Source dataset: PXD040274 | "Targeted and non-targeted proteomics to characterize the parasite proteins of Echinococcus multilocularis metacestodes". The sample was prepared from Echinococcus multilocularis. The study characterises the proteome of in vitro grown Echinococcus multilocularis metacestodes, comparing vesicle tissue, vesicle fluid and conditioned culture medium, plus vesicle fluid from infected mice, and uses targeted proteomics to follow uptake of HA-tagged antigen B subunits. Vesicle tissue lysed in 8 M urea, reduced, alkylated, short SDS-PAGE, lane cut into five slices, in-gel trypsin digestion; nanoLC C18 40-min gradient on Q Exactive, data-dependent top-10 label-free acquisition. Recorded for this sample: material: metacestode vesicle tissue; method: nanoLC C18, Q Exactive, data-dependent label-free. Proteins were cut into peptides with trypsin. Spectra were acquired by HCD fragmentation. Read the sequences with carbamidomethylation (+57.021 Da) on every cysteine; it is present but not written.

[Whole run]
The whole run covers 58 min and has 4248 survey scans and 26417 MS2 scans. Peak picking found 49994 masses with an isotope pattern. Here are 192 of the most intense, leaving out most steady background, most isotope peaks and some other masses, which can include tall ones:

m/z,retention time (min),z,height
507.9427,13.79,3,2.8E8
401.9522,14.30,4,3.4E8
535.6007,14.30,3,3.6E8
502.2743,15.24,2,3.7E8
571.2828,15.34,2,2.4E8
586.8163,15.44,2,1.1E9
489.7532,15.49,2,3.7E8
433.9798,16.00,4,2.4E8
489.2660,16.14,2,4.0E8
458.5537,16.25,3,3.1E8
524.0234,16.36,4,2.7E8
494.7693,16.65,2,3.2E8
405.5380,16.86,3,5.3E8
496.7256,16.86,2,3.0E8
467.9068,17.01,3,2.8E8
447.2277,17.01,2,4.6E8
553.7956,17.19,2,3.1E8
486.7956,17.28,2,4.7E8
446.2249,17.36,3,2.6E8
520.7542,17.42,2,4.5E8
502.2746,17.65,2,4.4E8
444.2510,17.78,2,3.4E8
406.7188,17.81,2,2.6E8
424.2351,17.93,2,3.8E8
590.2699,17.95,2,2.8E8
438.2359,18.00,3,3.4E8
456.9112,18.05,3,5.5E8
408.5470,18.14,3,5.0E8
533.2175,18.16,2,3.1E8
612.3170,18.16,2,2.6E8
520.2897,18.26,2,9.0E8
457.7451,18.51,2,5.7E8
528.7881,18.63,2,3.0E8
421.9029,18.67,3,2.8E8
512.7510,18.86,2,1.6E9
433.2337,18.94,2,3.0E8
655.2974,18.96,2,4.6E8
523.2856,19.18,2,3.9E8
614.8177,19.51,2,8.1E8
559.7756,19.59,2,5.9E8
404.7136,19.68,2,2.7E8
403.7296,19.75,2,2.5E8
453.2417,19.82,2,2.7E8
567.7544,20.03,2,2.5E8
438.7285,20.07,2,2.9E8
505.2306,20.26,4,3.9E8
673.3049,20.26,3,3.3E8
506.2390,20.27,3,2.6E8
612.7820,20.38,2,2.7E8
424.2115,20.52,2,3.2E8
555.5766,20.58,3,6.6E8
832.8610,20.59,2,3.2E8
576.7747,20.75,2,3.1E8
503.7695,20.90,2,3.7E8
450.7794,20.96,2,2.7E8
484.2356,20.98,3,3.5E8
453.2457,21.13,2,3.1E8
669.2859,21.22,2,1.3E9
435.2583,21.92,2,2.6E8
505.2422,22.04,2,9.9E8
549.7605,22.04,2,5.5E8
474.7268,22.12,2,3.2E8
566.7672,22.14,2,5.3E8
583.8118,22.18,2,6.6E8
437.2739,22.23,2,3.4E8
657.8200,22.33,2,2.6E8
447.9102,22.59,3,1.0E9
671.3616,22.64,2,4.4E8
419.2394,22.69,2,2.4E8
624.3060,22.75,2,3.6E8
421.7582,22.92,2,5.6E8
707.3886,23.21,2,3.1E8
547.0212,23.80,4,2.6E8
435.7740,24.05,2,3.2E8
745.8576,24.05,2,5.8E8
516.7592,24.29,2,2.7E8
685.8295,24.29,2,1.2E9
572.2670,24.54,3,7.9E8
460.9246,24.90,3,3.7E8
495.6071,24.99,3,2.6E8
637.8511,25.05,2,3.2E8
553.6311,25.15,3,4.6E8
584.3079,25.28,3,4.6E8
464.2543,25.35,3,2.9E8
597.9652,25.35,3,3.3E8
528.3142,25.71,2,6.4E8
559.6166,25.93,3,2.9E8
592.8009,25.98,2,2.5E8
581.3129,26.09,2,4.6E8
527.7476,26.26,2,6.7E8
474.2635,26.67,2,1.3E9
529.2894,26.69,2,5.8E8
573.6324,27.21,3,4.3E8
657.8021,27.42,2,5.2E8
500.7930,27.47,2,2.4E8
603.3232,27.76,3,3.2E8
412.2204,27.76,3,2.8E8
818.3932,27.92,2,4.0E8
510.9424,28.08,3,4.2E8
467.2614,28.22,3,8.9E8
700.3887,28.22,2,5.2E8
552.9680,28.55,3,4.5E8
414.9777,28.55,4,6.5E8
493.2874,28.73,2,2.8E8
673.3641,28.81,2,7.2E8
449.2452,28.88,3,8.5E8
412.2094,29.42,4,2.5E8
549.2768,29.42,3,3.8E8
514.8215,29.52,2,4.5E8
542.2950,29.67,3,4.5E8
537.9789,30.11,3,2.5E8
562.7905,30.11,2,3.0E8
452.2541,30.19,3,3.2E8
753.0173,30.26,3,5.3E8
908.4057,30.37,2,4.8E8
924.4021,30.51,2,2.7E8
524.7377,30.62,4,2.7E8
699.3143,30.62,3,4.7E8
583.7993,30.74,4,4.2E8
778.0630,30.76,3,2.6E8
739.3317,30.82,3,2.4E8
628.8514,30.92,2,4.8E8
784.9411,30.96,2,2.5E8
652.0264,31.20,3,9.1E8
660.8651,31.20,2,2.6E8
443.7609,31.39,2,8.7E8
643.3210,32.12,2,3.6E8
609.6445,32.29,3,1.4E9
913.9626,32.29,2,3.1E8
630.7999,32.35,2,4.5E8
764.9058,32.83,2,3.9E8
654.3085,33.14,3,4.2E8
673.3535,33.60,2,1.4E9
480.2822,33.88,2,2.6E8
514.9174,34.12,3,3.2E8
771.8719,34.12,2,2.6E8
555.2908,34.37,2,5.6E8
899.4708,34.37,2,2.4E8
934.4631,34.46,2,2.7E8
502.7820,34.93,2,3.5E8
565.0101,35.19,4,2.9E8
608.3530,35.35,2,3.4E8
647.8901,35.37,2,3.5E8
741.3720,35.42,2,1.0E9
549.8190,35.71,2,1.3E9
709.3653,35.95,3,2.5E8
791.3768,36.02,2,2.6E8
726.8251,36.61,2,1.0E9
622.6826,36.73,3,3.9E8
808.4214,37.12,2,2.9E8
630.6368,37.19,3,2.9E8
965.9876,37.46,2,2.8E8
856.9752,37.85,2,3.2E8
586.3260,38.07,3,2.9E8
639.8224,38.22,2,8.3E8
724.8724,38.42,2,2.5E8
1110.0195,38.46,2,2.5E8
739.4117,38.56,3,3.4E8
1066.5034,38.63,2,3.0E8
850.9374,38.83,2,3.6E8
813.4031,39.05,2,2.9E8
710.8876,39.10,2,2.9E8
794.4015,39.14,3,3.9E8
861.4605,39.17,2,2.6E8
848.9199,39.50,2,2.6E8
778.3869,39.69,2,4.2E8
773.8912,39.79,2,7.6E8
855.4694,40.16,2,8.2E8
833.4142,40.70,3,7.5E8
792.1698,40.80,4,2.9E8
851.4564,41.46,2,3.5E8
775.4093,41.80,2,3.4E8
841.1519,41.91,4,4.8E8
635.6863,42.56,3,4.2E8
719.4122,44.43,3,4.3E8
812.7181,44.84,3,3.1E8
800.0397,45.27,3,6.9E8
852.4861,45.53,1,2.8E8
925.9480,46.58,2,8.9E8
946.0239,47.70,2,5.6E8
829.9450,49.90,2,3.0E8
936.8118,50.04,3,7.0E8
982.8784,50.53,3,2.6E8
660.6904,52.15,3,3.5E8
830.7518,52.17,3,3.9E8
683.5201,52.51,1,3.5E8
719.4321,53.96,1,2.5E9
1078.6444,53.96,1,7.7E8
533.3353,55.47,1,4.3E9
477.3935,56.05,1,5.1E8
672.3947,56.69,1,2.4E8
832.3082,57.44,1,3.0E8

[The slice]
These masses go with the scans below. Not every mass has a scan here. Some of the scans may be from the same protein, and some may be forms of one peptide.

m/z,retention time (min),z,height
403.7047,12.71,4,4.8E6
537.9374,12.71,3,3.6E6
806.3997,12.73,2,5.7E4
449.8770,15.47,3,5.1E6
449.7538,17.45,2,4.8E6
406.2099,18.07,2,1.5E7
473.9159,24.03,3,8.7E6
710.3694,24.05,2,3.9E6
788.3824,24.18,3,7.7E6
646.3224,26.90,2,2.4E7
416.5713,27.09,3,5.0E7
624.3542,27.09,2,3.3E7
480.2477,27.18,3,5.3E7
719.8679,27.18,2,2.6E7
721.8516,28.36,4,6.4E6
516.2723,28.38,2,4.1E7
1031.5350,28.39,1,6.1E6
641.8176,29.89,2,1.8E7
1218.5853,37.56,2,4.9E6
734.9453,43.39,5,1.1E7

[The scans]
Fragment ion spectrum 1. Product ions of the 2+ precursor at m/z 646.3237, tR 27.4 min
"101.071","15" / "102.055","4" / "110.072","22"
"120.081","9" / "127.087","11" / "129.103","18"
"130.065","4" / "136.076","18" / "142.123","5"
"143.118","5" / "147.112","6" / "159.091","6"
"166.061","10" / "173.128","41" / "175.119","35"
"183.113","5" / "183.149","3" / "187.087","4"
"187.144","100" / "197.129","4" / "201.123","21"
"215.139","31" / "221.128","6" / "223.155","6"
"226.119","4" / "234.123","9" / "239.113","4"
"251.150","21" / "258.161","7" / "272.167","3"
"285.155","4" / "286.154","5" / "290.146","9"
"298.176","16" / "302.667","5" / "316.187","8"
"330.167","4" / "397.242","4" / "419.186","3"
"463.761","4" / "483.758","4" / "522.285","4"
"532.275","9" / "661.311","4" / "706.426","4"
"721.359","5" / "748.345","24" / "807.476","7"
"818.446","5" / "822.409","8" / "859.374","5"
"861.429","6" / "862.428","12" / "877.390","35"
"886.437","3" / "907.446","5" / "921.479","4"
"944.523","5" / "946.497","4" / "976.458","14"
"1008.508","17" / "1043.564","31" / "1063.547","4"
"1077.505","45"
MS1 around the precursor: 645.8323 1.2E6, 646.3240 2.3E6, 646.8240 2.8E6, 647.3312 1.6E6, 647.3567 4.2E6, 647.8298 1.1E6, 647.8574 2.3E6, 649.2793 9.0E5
Peaks accounted for:
- 175.12: y1
- 290.15: y2
- 419.19: y3
- 532.28: y4
- 661.31: y5
- 748.35: y6
- 877.39: y7
- 976.46: y8
- 1077.51: y9
- 215.14: b2
- 316.19: b3
- 859.37: y7-H2O
- 197.13: b2-H2O
- 298.18: b3-H2O
- 397.24: b4-H2O
- 187.14: a2
- 173.13: internal TV-CO
- 183.11: internal TV-H2O
- 201.12: internal TV
- 330.17: internal TVE
- 102.06: imm(E)
Peptide call: TITVESEIEDR
ID confidence: 99%
Next best: nothing close

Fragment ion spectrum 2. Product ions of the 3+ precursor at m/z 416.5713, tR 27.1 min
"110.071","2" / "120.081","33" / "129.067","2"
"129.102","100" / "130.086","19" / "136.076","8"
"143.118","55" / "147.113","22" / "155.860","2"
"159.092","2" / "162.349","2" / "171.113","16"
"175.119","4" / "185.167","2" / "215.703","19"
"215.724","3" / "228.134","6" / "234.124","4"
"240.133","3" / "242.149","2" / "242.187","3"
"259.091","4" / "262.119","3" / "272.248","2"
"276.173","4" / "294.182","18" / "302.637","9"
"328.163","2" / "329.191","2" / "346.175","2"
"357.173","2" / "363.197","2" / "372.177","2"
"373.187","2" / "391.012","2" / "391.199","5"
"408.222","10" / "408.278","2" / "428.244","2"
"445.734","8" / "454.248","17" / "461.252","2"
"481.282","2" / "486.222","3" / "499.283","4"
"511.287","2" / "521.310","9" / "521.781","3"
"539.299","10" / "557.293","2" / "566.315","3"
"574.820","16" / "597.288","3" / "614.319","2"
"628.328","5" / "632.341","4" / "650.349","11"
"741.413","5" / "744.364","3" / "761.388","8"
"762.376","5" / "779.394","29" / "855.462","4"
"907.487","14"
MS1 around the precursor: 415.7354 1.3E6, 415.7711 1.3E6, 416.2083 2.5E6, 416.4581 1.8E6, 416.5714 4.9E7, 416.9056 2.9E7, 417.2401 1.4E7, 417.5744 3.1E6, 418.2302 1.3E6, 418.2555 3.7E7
Peaks accounted for:
- 147.11: y1
- 294.18: y2
- 408.22: y3
- 521.31: y4
- 650.35: y5
- 779.39: y6
- 907.49: y7
- 454.25: y7++
- 539.30: y9++
- 574.82: y10++
- 171.11: b2
- 228.13: b3
- 129.10: y1-H2O
- 130.09: y1-NH3
- 276.17: y2-H2O
- 391.20: y3-NH3
- 632.34: y5-H2O
- 761.39: y6-H2O
- 445.73: y7-NH3++
- 143.12: a2
- 129.07: internal AG
- 234.12: internal NF-CO
- 242.15: internal AGL
- 242.19: internal LK
- 259.09: internal EE
- 262.12: internal NF
- 372.18: internal EEL
- 486.22: internal EELN
- 120.08: imm(F)
Peptide call: VAGLKEELNFK
ID confidence: 99%
Next best: nothing close

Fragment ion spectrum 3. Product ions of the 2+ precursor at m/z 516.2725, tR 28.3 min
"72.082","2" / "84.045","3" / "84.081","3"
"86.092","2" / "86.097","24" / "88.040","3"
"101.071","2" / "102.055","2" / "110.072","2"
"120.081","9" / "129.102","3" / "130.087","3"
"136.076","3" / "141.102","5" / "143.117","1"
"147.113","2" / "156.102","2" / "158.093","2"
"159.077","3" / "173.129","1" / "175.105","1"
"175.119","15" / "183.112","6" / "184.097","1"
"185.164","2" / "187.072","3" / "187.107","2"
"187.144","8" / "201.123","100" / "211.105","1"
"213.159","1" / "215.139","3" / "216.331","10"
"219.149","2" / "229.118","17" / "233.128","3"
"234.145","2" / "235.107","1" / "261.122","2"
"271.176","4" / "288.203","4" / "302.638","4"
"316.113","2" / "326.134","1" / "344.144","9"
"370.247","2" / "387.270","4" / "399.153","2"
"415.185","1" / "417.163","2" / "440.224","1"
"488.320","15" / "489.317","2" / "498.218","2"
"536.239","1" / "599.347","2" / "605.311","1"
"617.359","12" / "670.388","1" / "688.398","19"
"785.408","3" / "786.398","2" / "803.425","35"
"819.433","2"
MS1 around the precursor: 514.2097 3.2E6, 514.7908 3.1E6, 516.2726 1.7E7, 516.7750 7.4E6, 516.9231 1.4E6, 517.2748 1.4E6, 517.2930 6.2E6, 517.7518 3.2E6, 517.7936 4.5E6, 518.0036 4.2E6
Peaks accounted for:
- 175.12: y1
- 288.20: y2
- 387.27: y3
- 488.32: y4
- 617.36: y5
- 688.40: y6
- 803.43: y7
- 229.12: b2
- 344.14: b3
- 415.19: b4
- 158.09: y1-NH3
- 271.18: y2-NH3
- 370.25: y3-NH3
- 599.35: y5-H2O
- 670.39: y6-H2O
- 785.41: y7-H2O
- 786.40: y7-NH3
- 211.11: b2-H2O
- 326.13: b3-H2O
- 88.04: a1
- 201.12: a2
- 159.08: internal DA-CO
- 185.16: internal VL-CO
- 187.07: internal DA
- 213.16: internal VL
- 316.11: internal DAE
- 417.16: internal DAET
- 72.08: imm(V)
- 84.05: imm(E-H2O)
- 86.10: imm(L/I)
- 102.06: imm(E)
Peptide call: DLDAETVLR
ID confidence: 99%
Next best: nothing close

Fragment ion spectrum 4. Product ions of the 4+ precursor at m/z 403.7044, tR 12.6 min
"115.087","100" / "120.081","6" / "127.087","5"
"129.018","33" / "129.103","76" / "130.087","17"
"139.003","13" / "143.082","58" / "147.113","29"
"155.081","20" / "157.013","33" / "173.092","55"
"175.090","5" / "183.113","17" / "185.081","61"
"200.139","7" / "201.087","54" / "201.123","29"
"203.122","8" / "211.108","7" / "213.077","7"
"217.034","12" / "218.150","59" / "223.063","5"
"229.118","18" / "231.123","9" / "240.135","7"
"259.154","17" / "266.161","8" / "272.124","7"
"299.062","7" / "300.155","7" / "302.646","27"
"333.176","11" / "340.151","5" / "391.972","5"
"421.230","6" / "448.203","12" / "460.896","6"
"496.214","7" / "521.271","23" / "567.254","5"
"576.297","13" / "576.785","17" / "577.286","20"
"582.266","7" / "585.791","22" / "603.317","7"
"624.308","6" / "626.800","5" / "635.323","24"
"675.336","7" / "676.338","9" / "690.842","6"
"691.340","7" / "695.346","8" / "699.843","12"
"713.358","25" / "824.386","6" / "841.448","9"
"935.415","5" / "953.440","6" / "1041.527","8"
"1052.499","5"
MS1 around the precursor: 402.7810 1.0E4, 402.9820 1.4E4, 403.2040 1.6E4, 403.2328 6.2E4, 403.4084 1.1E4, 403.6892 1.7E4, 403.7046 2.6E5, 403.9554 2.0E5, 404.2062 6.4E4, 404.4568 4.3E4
Peaks accounted for:
- 147.11: y1
- 218.15: y2
- 333.18: y3
- 448.20: y4
- 576.30: y5
- 713.36: y6
- 841.45: y7
- 421.23: y7++
- 1041.53: y9
- 521.27: y9++
- 585.79: y10++
- 635.32: y11++
- 699.84: y12++
- 143.08: b2
- 129.10: y1-H2O
- 130.09: y1-NH3
- 200.14: y2-H2O
- 201.12: y2-NH3
- 695.35: y6-H2O
- 576.79: y10-H2O++
- 690.84: y12-H2O++
- 691.34: y12-NH3++
- 115.09: a2
- 173.09: internal AE-CO
- 201.09: internal AE
- 211.11: internal EV-H2O
- 229.12: internal EV
- 266.16: internal KH
- 272.12: internal AAE
- 300.16: internal AEV
- 496.21: internal HKDD
- 577.29: y10-H2O++ M+1
Peptide call: AAAEVEAEKHKDDAK
ID confidence: 99%
Next best: nothing close

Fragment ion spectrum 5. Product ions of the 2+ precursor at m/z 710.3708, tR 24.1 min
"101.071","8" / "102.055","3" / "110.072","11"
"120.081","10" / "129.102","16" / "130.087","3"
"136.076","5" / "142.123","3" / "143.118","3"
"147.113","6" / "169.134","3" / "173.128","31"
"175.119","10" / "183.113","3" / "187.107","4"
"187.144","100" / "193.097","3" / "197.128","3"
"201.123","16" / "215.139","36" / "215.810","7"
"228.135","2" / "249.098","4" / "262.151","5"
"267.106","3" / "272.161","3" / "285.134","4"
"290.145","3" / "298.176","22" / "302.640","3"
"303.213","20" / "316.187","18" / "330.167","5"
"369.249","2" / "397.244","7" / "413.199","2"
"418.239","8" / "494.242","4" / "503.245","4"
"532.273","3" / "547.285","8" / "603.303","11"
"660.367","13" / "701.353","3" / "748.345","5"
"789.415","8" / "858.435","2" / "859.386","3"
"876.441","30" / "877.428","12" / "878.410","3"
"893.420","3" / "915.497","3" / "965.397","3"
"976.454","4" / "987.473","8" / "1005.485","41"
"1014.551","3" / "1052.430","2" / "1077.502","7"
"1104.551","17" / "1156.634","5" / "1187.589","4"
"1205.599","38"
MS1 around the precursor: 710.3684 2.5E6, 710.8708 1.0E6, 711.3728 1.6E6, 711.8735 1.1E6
Relative to scan 1, the neutral mass is about 128.09 Da heavier. Shared peaks include scan 1's b2 and b3. Shifted by that mass: that scan's y1 to 303.21 (y2 here), y2 to 418.24 (y3 here), y3 to 547.29 (y4 here), y4 to 660.37 (y5 here), y5 to 789.42 (y6 here).
Peaks accounted for:
- 147.11: y1
- 303.21: y2
- 418.24: y3
- 547.29: y4
- 660.37: y5
- 789.42: y6
- 876.44: y7
- 1005.49: y8
- 503.25: y8++
- 1104.55: y9
- 1205.60: y10
- 603.30: y10++
- 215.14: b2
- 316.19: b3
- 129.10: y1-H2O
- 130.09: y1-NH3
- 858.44: y7-H2O
- 987.47: y8-H2O
- 494.24: y8-H2O++
- 1187.59: y10-H2O
- 197.13: b2-H2O
- 298.18: b3-H2O
- 397.24: b4-H2O
- 187.14: a2
- 173.13: internal TV-CO
- 183.11: internal TV-H2O
- 201.12: internal TV
- 330.17: internal TVE
- 102.06: imm(E)
Peptide call: TITVESEIEDRK
ID confidence: 99%
Next best: nothing close

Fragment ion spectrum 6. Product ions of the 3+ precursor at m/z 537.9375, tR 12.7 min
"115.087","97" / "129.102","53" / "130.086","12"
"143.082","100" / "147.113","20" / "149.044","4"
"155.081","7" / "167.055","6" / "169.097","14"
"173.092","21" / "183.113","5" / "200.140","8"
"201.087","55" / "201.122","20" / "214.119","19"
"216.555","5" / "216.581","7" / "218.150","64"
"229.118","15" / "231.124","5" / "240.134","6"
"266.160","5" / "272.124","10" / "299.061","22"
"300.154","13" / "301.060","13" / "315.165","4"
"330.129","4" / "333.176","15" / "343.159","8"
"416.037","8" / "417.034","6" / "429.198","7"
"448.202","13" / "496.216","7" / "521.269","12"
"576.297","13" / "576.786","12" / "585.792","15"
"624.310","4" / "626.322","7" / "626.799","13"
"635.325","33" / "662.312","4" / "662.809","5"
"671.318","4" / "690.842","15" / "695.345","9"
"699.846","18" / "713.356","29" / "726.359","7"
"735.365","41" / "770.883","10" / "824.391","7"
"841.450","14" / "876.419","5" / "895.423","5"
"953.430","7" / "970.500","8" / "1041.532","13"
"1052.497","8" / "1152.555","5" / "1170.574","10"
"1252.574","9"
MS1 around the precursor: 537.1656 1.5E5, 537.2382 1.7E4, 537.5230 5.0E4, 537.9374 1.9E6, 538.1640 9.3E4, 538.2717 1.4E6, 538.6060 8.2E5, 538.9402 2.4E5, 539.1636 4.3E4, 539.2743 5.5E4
The same neutral mass as scan 4, in a different charge state and at about the same time. Recurring here: scan 4's y5, y6, y7, y9, y9++, y10++, y11++ and y12++.
Peaks accounted for:
- 147.11: y1
- 218.15: y2
- 333.18: y3
- 448.20: y4
- 576.30: y5
- 713.36: y6
- 841.45: y7
- 970.50: y8
- 1041.53: y9
- 521.27: y9++
- 1170.57: y10
- 585.79: y10++
- 635.33: y11++
- 699.85: y12++
- 735.37: y13++
- 770.88: y14++
- 143.08: b2
- 214.12: b3
- 343.16: b4
- 129.10: y1-H2O
- 130.09: y1-NH3
- 200.14: y2-H2O
- 201.12: y2-NH3
- 315.17: y3-H2O
- 695.35: y6-H2O
- 1152.56: y10-H2O
- 576.79: y10-H2O++
- 626.32: y11-H2O++
- 690.84: y12-H2O++
- 726.36: y13-H2O++
- 115.09: a2
- 173.09: internal AE-CO
- 201.09: internal AE
- 229.12: internal EV
- 266.16: internal KH
- 272.12: internal AAE
- 300.15: internal AEV
- 330.13: internal EAE
- 429.20: internal AEVE
- 496.22: internal HKDD
Peptide call: AAAEVEAEKHKDDAK
ID confidence: 99%
Next best: nothing close

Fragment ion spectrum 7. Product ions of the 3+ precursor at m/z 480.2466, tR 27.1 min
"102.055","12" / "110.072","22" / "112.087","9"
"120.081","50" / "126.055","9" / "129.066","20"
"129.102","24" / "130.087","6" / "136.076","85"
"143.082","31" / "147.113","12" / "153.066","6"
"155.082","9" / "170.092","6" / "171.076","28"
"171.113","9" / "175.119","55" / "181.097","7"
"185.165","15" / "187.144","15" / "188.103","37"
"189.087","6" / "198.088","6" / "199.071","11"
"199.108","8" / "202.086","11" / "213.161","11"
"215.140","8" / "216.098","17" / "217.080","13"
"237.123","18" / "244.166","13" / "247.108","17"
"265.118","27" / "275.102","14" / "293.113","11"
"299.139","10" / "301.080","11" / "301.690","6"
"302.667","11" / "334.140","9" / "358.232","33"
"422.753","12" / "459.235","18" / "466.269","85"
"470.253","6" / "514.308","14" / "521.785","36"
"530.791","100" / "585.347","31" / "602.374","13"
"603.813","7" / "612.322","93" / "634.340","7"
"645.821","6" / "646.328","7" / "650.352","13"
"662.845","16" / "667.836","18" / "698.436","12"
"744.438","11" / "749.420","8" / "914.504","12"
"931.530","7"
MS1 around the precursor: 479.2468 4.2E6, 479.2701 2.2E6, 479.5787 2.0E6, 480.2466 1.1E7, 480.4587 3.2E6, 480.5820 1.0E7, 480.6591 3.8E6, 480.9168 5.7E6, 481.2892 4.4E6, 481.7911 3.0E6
Peaks accounted for:
- 175.12: y1
- 602.37: y5
- 301.69: y5++
- 358.23: y6++
- 422.75: y7++
- 931.53: y8
- 466.27: y8++
- 530.79: y9++
- 612.32: y10++
- 662.85: y11++
- 216.10: b2
- 514.31: y4-NH3
- 585.35: y5-NH3
- 698.44: y6-NH3
- 914.50: y8-NH3
- 521.79: y9-H2O++
- 603.81: y10-NH3++
- 198.09: b2-H2O
- 199.07: b2-NH3
- 188.10: a2
- 189.09: internal ES-CO
- 217.08: internal ES
- 237.12: internal TY-CO
- 247.11: internal TY-H2O
- 265.12: internal TY
- 275.10: internal YE-H2O
- 293.11: internal YE
- 102.06: imm(E)
- 112.09: imm(R-NH3)
- 136.08: imm(Y)
Peptide call: NTYESEIASLRR
ID confidence: 99%
Next best: nothing close

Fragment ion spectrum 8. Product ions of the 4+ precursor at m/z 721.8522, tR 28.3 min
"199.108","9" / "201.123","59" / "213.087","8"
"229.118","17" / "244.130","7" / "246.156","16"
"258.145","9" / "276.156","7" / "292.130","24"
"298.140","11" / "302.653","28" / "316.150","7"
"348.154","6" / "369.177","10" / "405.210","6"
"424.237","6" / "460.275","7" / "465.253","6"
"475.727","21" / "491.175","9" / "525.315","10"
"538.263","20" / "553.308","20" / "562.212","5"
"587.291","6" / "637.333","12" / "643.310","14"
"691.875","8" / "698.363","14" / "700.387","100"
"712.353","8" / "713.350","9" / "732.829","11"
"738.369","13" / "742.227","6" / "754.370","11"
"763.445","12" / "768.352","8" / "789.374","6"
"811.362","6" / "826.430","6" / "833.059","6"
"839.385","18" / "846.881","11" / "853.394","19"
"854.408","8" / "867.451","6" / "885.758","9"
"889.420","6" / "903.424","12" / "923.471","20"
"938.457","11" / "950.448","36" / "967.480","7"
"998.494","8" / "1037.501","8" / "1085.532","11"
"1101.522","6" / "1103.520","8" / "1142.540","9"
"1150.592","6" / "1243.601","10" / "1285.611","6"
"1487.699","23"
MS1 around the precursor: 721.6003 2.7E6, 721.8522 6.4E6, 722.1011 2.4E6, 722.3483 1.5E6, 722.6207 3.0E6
Peaks accounted for:
- 276.16: y2
- 460.28: y4
- 738.37: y6
- 853.39: y7
- 950.45: y8
- 475.73: y8++
- 1103.52: y18++
- 833.06: y20+++
- 885.76: y22+++
- 923.47: y23+++
- 229.12: b2
- 316.15: b3
- 811.36: b13++
- 846.88: b14++
- 903.42: b15++
- 967.48: b16++
- 258.15: y2-H2O
- 298.14: b3-H2O
- 369.18: b4-H2O
- 789.37: b7-NH3
- 201.12: a2
- 491.18: internal PDYD
- 562.21: internal PDYDA
Peptide call: DLSAYKQDHDRYEALKPDYDALEK as its M+1 isotope
ID confidence: 99%
Next best: nothing close

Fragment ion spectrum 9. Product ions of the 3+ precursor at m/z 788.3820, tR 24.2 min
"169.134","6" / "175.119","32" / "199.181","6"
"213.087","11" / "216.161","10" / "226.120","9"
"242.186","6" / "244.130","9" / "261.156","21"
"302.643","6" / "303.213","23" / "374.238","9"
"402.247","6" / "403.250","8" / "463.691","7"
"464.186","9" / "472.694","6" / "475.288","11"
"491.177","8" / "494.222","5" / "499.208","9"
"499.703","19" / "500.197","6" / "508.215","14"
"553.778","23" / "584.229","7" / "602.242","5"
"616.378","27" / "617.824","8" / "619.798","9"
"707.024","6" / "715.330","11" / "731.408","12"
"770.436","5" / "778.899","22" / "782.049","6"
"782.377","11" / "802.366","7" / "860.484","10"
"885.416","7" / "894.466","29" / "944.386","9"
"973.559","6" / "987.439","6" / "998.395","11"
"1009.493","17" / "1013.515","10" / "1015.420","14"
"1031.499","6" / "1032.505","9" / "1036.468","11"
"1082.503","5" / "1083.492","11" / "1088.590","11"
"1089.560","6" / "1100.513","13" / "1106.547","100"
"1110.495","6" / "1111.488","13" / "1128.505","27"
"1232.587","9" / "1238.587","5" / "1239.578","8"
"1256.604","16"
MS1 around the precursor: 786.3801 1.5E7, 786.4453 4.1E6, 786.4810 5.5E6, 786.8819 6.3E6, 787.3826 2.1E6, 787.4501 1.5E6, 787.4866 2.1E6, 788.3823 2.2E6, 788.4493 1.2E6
Peaks accounted for:
- 175.12: y1
- 303.21: y2
- 616.38: y5
- 731.41: y6
- 894.47: y7
- 1009.49: y8
- 1106.55: y9
- 553.78: y9++
- 617.82: y10++
- 707.02: y17+++
- 944.39: b7
- 472.69: b7++
- 1015.42: b8
- 508.22: b8++
- 1128.51: b9
- 1256.60: b10
- 463.69: b7-H2O++
- 464.19: b7-NH3++
- 998.40: b8-NH3
- 499.21: b8-H2O++
- 499.70: b8-NH3++
- 1110.50: b9-H2O
- 1111.49: b9-NH3
- 1238.59: b10-H2O
- 1239.58: b10-NH3
- 619.80: b10-H2O++
- 1100.51: a9
- 782.05: precursor-H2O+++
- 782.38: precursor-NH3+++
- 213.09: internal PD
- 242.19: internal LK
- 491.18: internal PDYD
Peptide call: QDHDRYEALKPDYDALEKR as its M+1 isotope
ID confidence: 90%
Next best: nothing close

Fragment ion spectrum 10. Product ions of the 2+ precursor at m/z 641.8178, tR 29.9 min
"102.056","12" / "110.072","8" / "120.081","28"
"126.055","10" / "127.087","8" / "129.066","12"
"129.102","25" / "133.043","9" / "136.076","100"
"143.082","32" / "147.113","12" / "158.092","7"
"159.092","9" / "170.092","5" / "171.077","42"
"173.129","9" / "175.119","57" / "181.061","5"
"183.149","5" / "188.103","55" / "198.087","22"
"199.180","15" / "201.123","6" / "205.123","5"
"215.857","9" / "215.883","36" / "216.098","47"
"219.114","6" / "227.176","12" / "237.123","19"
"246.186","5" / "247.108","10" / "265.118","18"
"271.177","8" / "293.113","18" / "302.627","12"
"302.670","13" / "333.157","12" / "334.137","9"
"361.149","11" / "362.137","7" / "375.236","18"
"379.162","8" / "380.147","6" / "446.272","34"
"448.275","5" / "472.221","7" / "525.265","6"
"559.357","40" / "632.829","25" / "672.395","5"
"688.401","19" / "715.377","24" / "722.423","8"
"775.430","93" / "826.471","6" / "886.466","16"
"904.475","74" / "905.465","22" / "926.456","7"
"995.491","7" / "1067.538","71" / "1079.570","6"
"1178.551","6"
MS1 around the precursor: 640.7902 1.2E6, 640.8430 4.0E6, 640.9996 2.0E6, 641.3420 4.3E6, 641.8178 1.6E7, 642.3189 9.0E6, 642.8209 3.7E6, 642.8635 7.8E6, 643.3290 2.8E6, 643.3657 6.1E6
Compared with scan 7, the neutral mass is about 156.10 Da lighter. The peaks in common include that scan's b2 and y1. Moved by the same mass: scan 7's y5 to 446.27 (y4 here), y8 to 775.43 (y7 here).
Peaks accounted for:
- 175.12: y1
- 375.24: y3
- 446.27: y4
- 559.36: y5
- 688.40: y6
- 775.43: y7
- 904.48: y8
- 1067.54: y9
- 216.10: b2
- 379.16: b3
- 158.09: y1-NH3
- 271.18: y2-NH3
- 886.47: y8-H2O
- 525.27: y9-H2O++
- 198.09: b2-H2O
- 361.15: b3-H2O
- 362.14: b3-NH3
- 188.10: a2
- 173.13: internal SL-CO
- 201.12: internal SL
- 237.12: internal TY-CO
- 247.11: internal TY-H2O
- 265.12: internal TY
- 293.11: internal YE
- 380.15: internal YES
- 102.06: imm(E)
- 136.08: imm(Y)
Peptide call: NTYESEIASLR
ID confidence: 99%
Next best: nothing close

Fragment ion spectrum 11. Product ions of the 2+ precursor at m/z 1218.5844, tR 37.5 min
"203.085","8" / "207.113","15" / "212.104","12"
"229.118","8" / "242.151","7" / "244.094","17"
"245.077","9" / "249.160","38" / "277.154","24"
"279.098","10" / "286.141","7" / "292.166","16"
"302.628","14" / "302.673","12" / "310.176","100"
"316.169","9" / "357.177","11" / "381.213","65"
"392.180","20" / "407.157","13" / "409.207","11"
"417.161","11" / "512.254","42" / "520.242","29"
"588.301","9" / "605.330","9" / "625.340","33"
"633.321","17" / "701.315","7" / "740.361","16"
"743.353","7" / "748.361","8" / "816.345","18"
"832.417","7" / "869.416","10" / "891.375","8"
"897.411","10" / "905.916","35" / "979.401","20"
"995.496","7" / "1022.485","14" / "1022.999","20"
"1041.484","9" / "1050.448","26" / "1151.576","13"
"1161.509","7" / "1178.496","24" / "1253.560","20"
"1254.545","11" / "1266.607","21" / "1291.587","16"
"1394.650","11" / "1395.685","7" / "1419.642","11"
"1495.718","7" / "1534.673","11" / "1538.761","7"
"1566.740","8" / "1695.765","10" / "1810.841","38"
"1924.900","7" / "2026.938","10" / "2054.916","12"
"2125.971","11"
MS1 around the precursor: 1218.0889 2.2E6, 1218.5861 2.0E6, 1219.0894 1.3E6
Peaks accounted for:
- 310.18: y2
- 381.21: y3
- 512.25: y4
- 625.34: y5
- 740.36: y6
- 869.42: y7
- 1041.48: y9
- 1022.49: y17++
- 277.15: b2
- 392.18: b3
- 520.24: b4
- 633.32: b5
- 832.42: b7
- 995.50: b8
- 1151.58: b9
- 1266.61: b10
- 1394.65: b11
- 1495.72: b12
- 748.36: b12++
- 1566.74: b13
- 1695.77: b14
- 1810.84: b15
- 905.92: b15++
- 2054.92: b17
- 2125.97: b18
- 292.17: y2-H2O
- 2026.94: y17-NH3
- 897.41: b15-NH3++
- 249.16: a2
- 605.33: a5
- 1538.76: a13
- 203.09: internal MA
- 229.12: internal DL
- 242.15: internal QL
- 244.09: internal DQ
- 245.08: internal ED
- 279.10: internal YD
- 316.17: internal LMA
- 357.18: internal DQL
- 407.16: internal YDQ
- 417.16: internal TAED
Peptide call: LYDQLQAYRDQTAEDLMAYK as its M+1 isotope
ID confidence: 99%
Next best: nothing close

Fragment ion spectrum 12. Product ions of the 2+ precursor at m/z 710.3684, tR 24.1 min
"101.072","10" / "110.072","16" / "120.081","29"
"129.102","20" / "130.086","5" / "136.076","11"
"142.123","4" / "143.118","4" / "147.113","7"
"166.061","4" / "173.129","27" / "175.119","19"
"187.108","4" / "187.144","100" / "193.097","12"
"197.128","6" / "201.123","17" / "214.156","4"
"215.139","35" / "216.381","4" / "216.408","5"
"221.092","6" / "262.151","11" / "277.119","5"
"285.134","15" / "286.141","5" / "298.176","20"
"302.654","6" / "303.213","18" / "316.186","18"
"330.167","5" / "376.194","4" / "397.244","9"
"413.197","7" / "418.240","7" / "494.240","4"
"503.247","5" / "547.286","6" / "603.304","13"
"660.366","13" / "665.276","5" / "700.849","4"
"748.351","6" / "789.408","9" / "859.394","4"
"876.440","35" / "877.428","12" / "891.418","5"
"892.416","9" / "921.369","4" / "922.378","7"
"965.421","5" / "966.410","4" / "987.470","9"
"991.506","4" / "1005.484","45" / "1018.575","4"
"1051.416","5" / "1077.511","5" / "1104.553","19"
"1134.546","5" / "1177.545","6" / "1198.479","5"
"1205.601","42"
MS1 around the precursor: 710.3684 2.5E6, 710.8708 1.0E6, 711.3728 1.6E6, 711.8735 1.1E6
The same precursor as scan 5 and at about the same time. The peaks in common include scan 5's y5, y6, y7, y8, y8++, y9, y10 and y10++.
Peaks accounted for:
- 147.11: y1
- 303.21: y2
- 418.24: y3
- 547.29: y4
- 660.37: y5
- 789.41: y6
- 876.44: y7
- 1005.48: y8
- 503.25: y8++
- 1104.55: y9
- 1205.60: y10
- 603.30: y10++
- 215.14: b2
- 316.19: b3
- 129.10: y1-H2O
- 130.09: y1-NH3
- 987.47: y8-H2O
- 494.24: y8-H2O++
- 197.13: b2-H2O
- 298.18: b3-H2O
- 397.24: b4-H2O
- 187.14: a2
- 173.13: internal TV-CO
- 201.12: internal TV
- 330.17: internal TVE
Peptide call: TITVESEIEDRK
ID confidence: 99%
Next best: nothing close

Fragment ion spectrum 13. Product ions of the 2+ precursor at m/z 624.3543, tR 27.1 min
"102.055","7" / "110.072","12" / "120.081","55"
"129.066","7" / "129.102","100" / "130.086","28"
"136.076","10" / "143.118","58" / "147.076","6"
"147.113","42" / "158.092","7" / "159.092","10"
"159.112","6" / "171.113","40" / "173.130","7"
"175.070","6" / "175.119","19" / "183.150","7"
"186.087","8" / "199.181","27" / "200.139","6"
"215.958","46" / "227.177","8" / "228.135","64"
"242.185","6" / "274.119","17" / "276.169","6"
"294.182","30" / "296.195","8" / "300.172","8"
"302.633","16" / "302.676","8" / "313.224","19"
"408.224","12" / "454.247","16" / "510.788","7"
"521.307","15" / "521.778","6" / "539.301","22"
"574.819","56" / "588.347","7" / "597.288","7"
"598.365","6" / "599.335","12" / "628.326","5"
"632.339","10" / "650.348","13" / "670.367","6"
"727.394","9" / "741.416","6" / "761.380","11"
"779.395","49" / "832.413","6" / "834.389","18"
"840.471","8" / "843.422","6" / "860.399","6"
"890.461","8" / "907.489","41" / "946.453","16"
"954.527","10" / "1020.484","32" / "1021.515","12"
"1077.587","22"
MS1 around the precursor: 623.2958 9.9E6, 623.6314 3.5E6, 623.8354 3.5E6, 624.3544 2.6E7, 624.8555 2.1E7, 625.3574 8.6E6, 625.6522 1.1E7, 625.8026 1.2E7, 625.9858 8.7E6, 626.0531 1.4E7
Same neutral mass as scan 2, at another charge and at about the same time. Shared peaks include scan 2's y3, y4, y5, y6, y7, y7++, y9++ and y10++.
Peaks accounted for:
- 147.11: y1
- 294.18: y2
- 408.22: y3
- 521.31: y4
- 650.35: y5
- 779.40: y6
- 907.49: y7
- 454.25: y7++
- 510.79: y8++
- 1077.59: y9
- 539.30: y9++
- 574.82: y10++
- 171.11: b2
- 228.14: b3
- 727.39: b7
- 954.53: b9
- 129.10: y1-H2O
- 130.09: y1-NH3
- 276.17: y2-H2O
- 632.34: y5-H2O
- 761.38: y6-H2O
- 890.46: y7-NH3
- 143.12: a2
- 200.14: a3
- 129.07: internal AG
- 242.19: internal LK
- 102.06: imm(E)
- 120.08: imm(F)
Peptide call: VAGLKEELNFK
ID confidence: 99%
Next best: nothing close

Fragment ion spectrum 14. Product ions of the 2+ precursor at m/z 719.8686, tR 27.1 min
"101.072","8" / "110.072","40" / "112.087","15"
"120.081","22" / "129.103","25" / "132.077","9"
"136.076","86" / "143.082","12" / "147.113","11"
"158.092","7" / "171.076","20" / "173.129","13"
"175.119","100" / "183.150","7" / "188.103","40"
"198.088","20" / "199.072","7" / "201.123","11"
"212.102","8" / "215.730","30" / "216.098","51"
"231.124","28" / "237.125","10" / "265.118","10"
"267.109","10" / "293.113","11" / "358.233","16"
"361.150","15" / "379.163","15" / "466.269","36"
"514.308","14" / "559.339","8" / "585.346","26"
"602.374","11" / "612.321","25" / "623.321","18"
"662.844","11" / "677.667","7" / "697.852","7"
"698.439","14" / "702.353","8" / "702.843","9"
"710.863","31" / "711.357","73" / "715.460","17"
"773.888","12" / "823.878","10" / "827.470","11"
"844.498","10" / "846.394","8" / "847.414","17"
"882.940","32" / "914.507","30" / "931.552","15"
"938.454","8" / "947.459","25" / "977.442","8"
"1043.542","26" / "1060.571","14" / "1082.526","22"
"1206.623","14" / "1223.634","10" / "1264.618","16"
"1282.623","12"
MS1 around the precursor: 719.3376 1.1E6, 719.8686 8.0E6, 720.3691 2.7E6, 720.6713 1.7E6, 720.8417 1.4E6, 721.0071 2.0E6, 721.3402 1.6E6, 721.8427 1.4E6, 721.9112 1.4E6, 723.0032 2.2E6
The same neutral mass as scan 7, in a different charge state and at about the same time. Recurring here: scan 7's b2, y1, y5, y6++, y8++, y10++ and y11++.
Peaks accounted for:
- 175.12: y1
- 602.37: y5
- 715.46: y6
- 358.23: y6++
- 844.50: y7
- 466.27: y8++
- 1060.57: y9
- 1223.63: y10
- 612.32: y10++
- 662.84: y11++
- 216.10: b2
- 379.16: b3
- 1264.62: b11
- 158.09: y1-NH3
- 514.31: y4-NH3
- 585.35: y5-NH3
- 698.44: y6-NH3
- 827.47: y7-NH3
- 914.51: y8-NH3
- 1043.54: y9-NH3
- 1206.62: y10-NH3
- 198.09: b2-H2O
- 199.07: b2-NH3
- 361.15: b3-H2O
- 188.10: a2
- 710.86: precursor-H2O++
- 711.36: precursor-NH3++
- 173.13: internal SL-CO
- 201.12: internal SL
- 237.13: internal TY-CO
- 265.12: internal TY
- 293.11: internal YE
- 112.09: imm(R-NH3)
- 136.08: imm(Y)
Peptide call: NTYESEIASLRR
ID confidence: 99%
Next best: nothing close

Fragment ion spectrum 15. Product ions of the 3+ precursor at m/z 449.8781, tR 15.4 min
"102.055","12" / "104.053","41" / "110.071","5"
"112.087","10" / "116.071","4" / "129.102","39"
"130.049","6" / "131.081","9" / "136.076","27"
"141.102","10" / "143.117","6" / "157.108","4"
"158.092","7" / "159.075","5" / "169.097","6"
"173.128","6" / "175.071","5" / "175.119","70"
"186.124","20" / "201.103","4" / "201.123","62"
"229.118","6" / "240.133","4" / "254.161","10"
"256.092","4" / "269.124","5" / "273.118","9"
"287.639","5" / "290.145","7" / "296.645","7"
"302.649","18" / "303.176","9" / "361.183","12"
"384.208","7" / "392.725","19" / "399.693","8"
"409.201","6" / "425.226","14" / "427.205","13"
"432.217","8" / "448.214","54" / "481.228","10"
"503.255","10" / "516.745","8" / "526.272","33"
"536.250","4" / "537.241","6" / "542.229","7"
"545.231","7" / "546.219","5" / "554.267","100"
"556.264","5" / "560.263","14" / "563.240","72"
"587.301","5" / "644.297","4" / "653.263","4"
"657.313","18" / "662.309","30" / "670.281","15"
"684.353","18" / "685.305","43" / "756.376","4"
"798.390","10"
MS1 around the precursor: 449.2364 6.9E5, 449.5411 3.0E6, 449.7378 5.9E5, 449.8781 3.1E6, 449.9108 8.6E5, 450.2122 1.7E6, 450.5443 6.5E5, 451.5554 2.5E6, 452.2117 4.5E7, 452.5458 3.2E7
Peaks accounted for:
- 175.12: y1
- 290.15: y2
- 427.21: y3
- 542.23: y4
- 670.28: y5
- 798.39: y6
- 399.69: y6++
- 481.23: y7++
- 516.75: y8++
- 560.26: y9++
- 229.12: b2
- 157.11: y1-H2O
- 158.09: y1-NH3
- 273.12: y2-NH3
- 653.26: y5-NH3
- 201.12: a2
- 110.07: imm(H)
- 112.09: imm(R-NH3)
- 136.08: imm(Y)
Peptide call: DLSAYKQDHDR
ID confidence: 90%
Next best: nothing close
Looks chimeric with: RPGNEMVNSADR (3+, m/z 449.21): b2 254.16, y3 361.18, b4 425.23, y4 448.21, b5 554.27, b6 685.31

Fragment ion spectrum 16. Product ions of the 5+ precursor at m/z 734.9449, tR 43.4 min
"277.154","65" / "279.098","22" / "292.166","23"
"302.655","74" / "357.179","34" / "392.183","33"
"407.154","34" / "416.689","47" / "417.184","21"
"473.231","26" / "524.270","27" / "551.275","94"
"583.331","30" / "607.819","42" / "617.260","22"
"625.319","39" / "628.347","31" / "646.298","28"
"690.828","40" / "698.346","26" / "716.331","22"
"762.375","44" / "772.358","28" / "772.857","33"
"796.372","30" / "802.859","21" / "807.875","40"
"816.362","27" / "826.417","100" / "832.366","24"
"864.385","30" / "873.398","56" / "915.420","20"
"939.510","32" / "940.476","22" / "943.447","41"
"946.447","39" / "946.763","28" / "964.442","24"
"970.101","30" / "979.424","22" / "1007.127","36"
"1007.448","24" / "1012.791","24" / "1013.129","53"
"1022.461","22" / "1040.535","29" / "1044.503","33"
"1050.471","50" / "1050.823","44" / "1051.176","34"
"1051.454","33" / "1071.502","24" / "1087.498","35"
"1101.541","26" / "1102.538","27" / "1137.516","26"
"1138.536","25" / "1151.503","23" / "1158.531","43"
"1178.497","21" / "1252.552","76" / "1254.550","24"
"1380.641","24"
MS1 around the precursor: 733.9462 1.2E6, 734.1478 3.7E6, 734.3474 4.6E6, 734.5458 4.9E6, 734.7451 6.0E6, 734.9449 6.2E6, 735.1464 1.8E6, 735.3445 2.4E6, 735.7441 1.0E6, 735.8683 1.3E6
Peaks accounted for:
- 524.27: y4
- 625.32: y5
- 762.38: y6
- 1022.46: y8
- 1151.50: y9
- 1252.55: y10
- 1380.64: y11
- 690.83: y11++
- 772.36: y12++
- 807.88: y13++
- 873.40: y14++
- 1087.50: y18++
- 970.10: y24+++
- 1012.79: y25+++
- 277.15: b2
- 392.18: b3
- 864.39: y14-H2O++
- 357.18: internal DQL
- 407.15: internal YDQ
- 772.86: y12++ M+1
- 1013.13: y25+++ M+1
Peptide call: LYDQLQAYRDQTAEDLMAYKTEMEHTFETK as its M+2 isotope
ID confidence: 95%
Next best: nothing close

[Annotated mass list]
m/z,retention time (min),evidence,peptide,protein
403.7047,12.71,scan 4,AAAEVEAEKHKDDAK,Lamin dm0 (A0A068YB74)
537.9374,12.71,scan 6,AAAEVEAEKHKDDAK,Lamin dm0 (A0A068YB74)
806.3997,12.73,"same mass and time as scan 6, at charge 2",AAAEVEAEKHKDDAK,Lamin dm0 (A0A068YB74)
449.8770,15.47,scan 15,DLSAYKQDHDR,Lamin dm0 (A0A068YB74)
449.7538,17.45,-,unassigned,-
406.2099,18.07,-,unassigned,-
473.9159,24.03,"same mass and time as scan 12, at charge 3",TITVESEIEDRK,Lamin dm0 (A0A068YB74)
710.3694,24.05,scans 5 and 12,TITVESEIEDRK,Lamin dm0 (A0A068YB74)
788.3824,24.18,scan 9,QDHDRYEALKPDYDALEKR as its M+1 isotope,Lamin dm0 (A0A068YB74)
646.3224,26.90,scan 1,TITVESEIEDR,Lamin dm0 (A0A068YB74)
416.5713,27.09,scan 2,VAGLKEELNFK,Lamin dm0 (A0A068YB74)
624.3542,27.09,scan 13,VAGLKEELNFK,Lamin dm0 (A0A068YB74)
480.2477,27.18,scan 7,NTYESEIASLRR,Lamin dm0 (A0A068YB74)
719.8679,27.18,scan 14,NTYESEIASLRR,Lamin dm0 (A0A068YB74)
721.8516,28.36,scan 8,DLSAYKQDHDRYEALKPDYDALEK as its M+1 isotope,Lamin dm0 (A0A068YB74)
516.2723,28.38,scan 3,DLDAETVLR,Lamin dm0 (A0A068YB74)
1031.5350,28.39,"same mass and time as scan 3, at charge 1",DLDAETVLR,Lamin dm0 (A0A068YB74)
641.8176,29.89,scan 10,NTYESEIASLR,Lamin dm0 (A0A068YB74)
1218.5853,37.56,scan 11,LYDQLQAYRDQTAEDLMAYK as its M+1 isotope,Lamin dm0 (A0A068YB74)
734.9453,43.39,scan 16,LYDQLQAYRDQTAEDLMAYKTEMEHTFETK as its M+2 isotope,Lamin dm0 (A0A068YB74)

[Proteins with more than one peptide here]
- Scans 1, 2, 3, 4, 5, 6, 7, 8, 9, 10, 11, 12, 13, 14, 15 and 16: 12 peptides of Lamin dm0 (EmuJ_000973500, A0A068YB74). These scans cover residues 110-121, 131-145, 171-195, 202-210, 217-227, 242-253 and 261-290 of its 601 residues.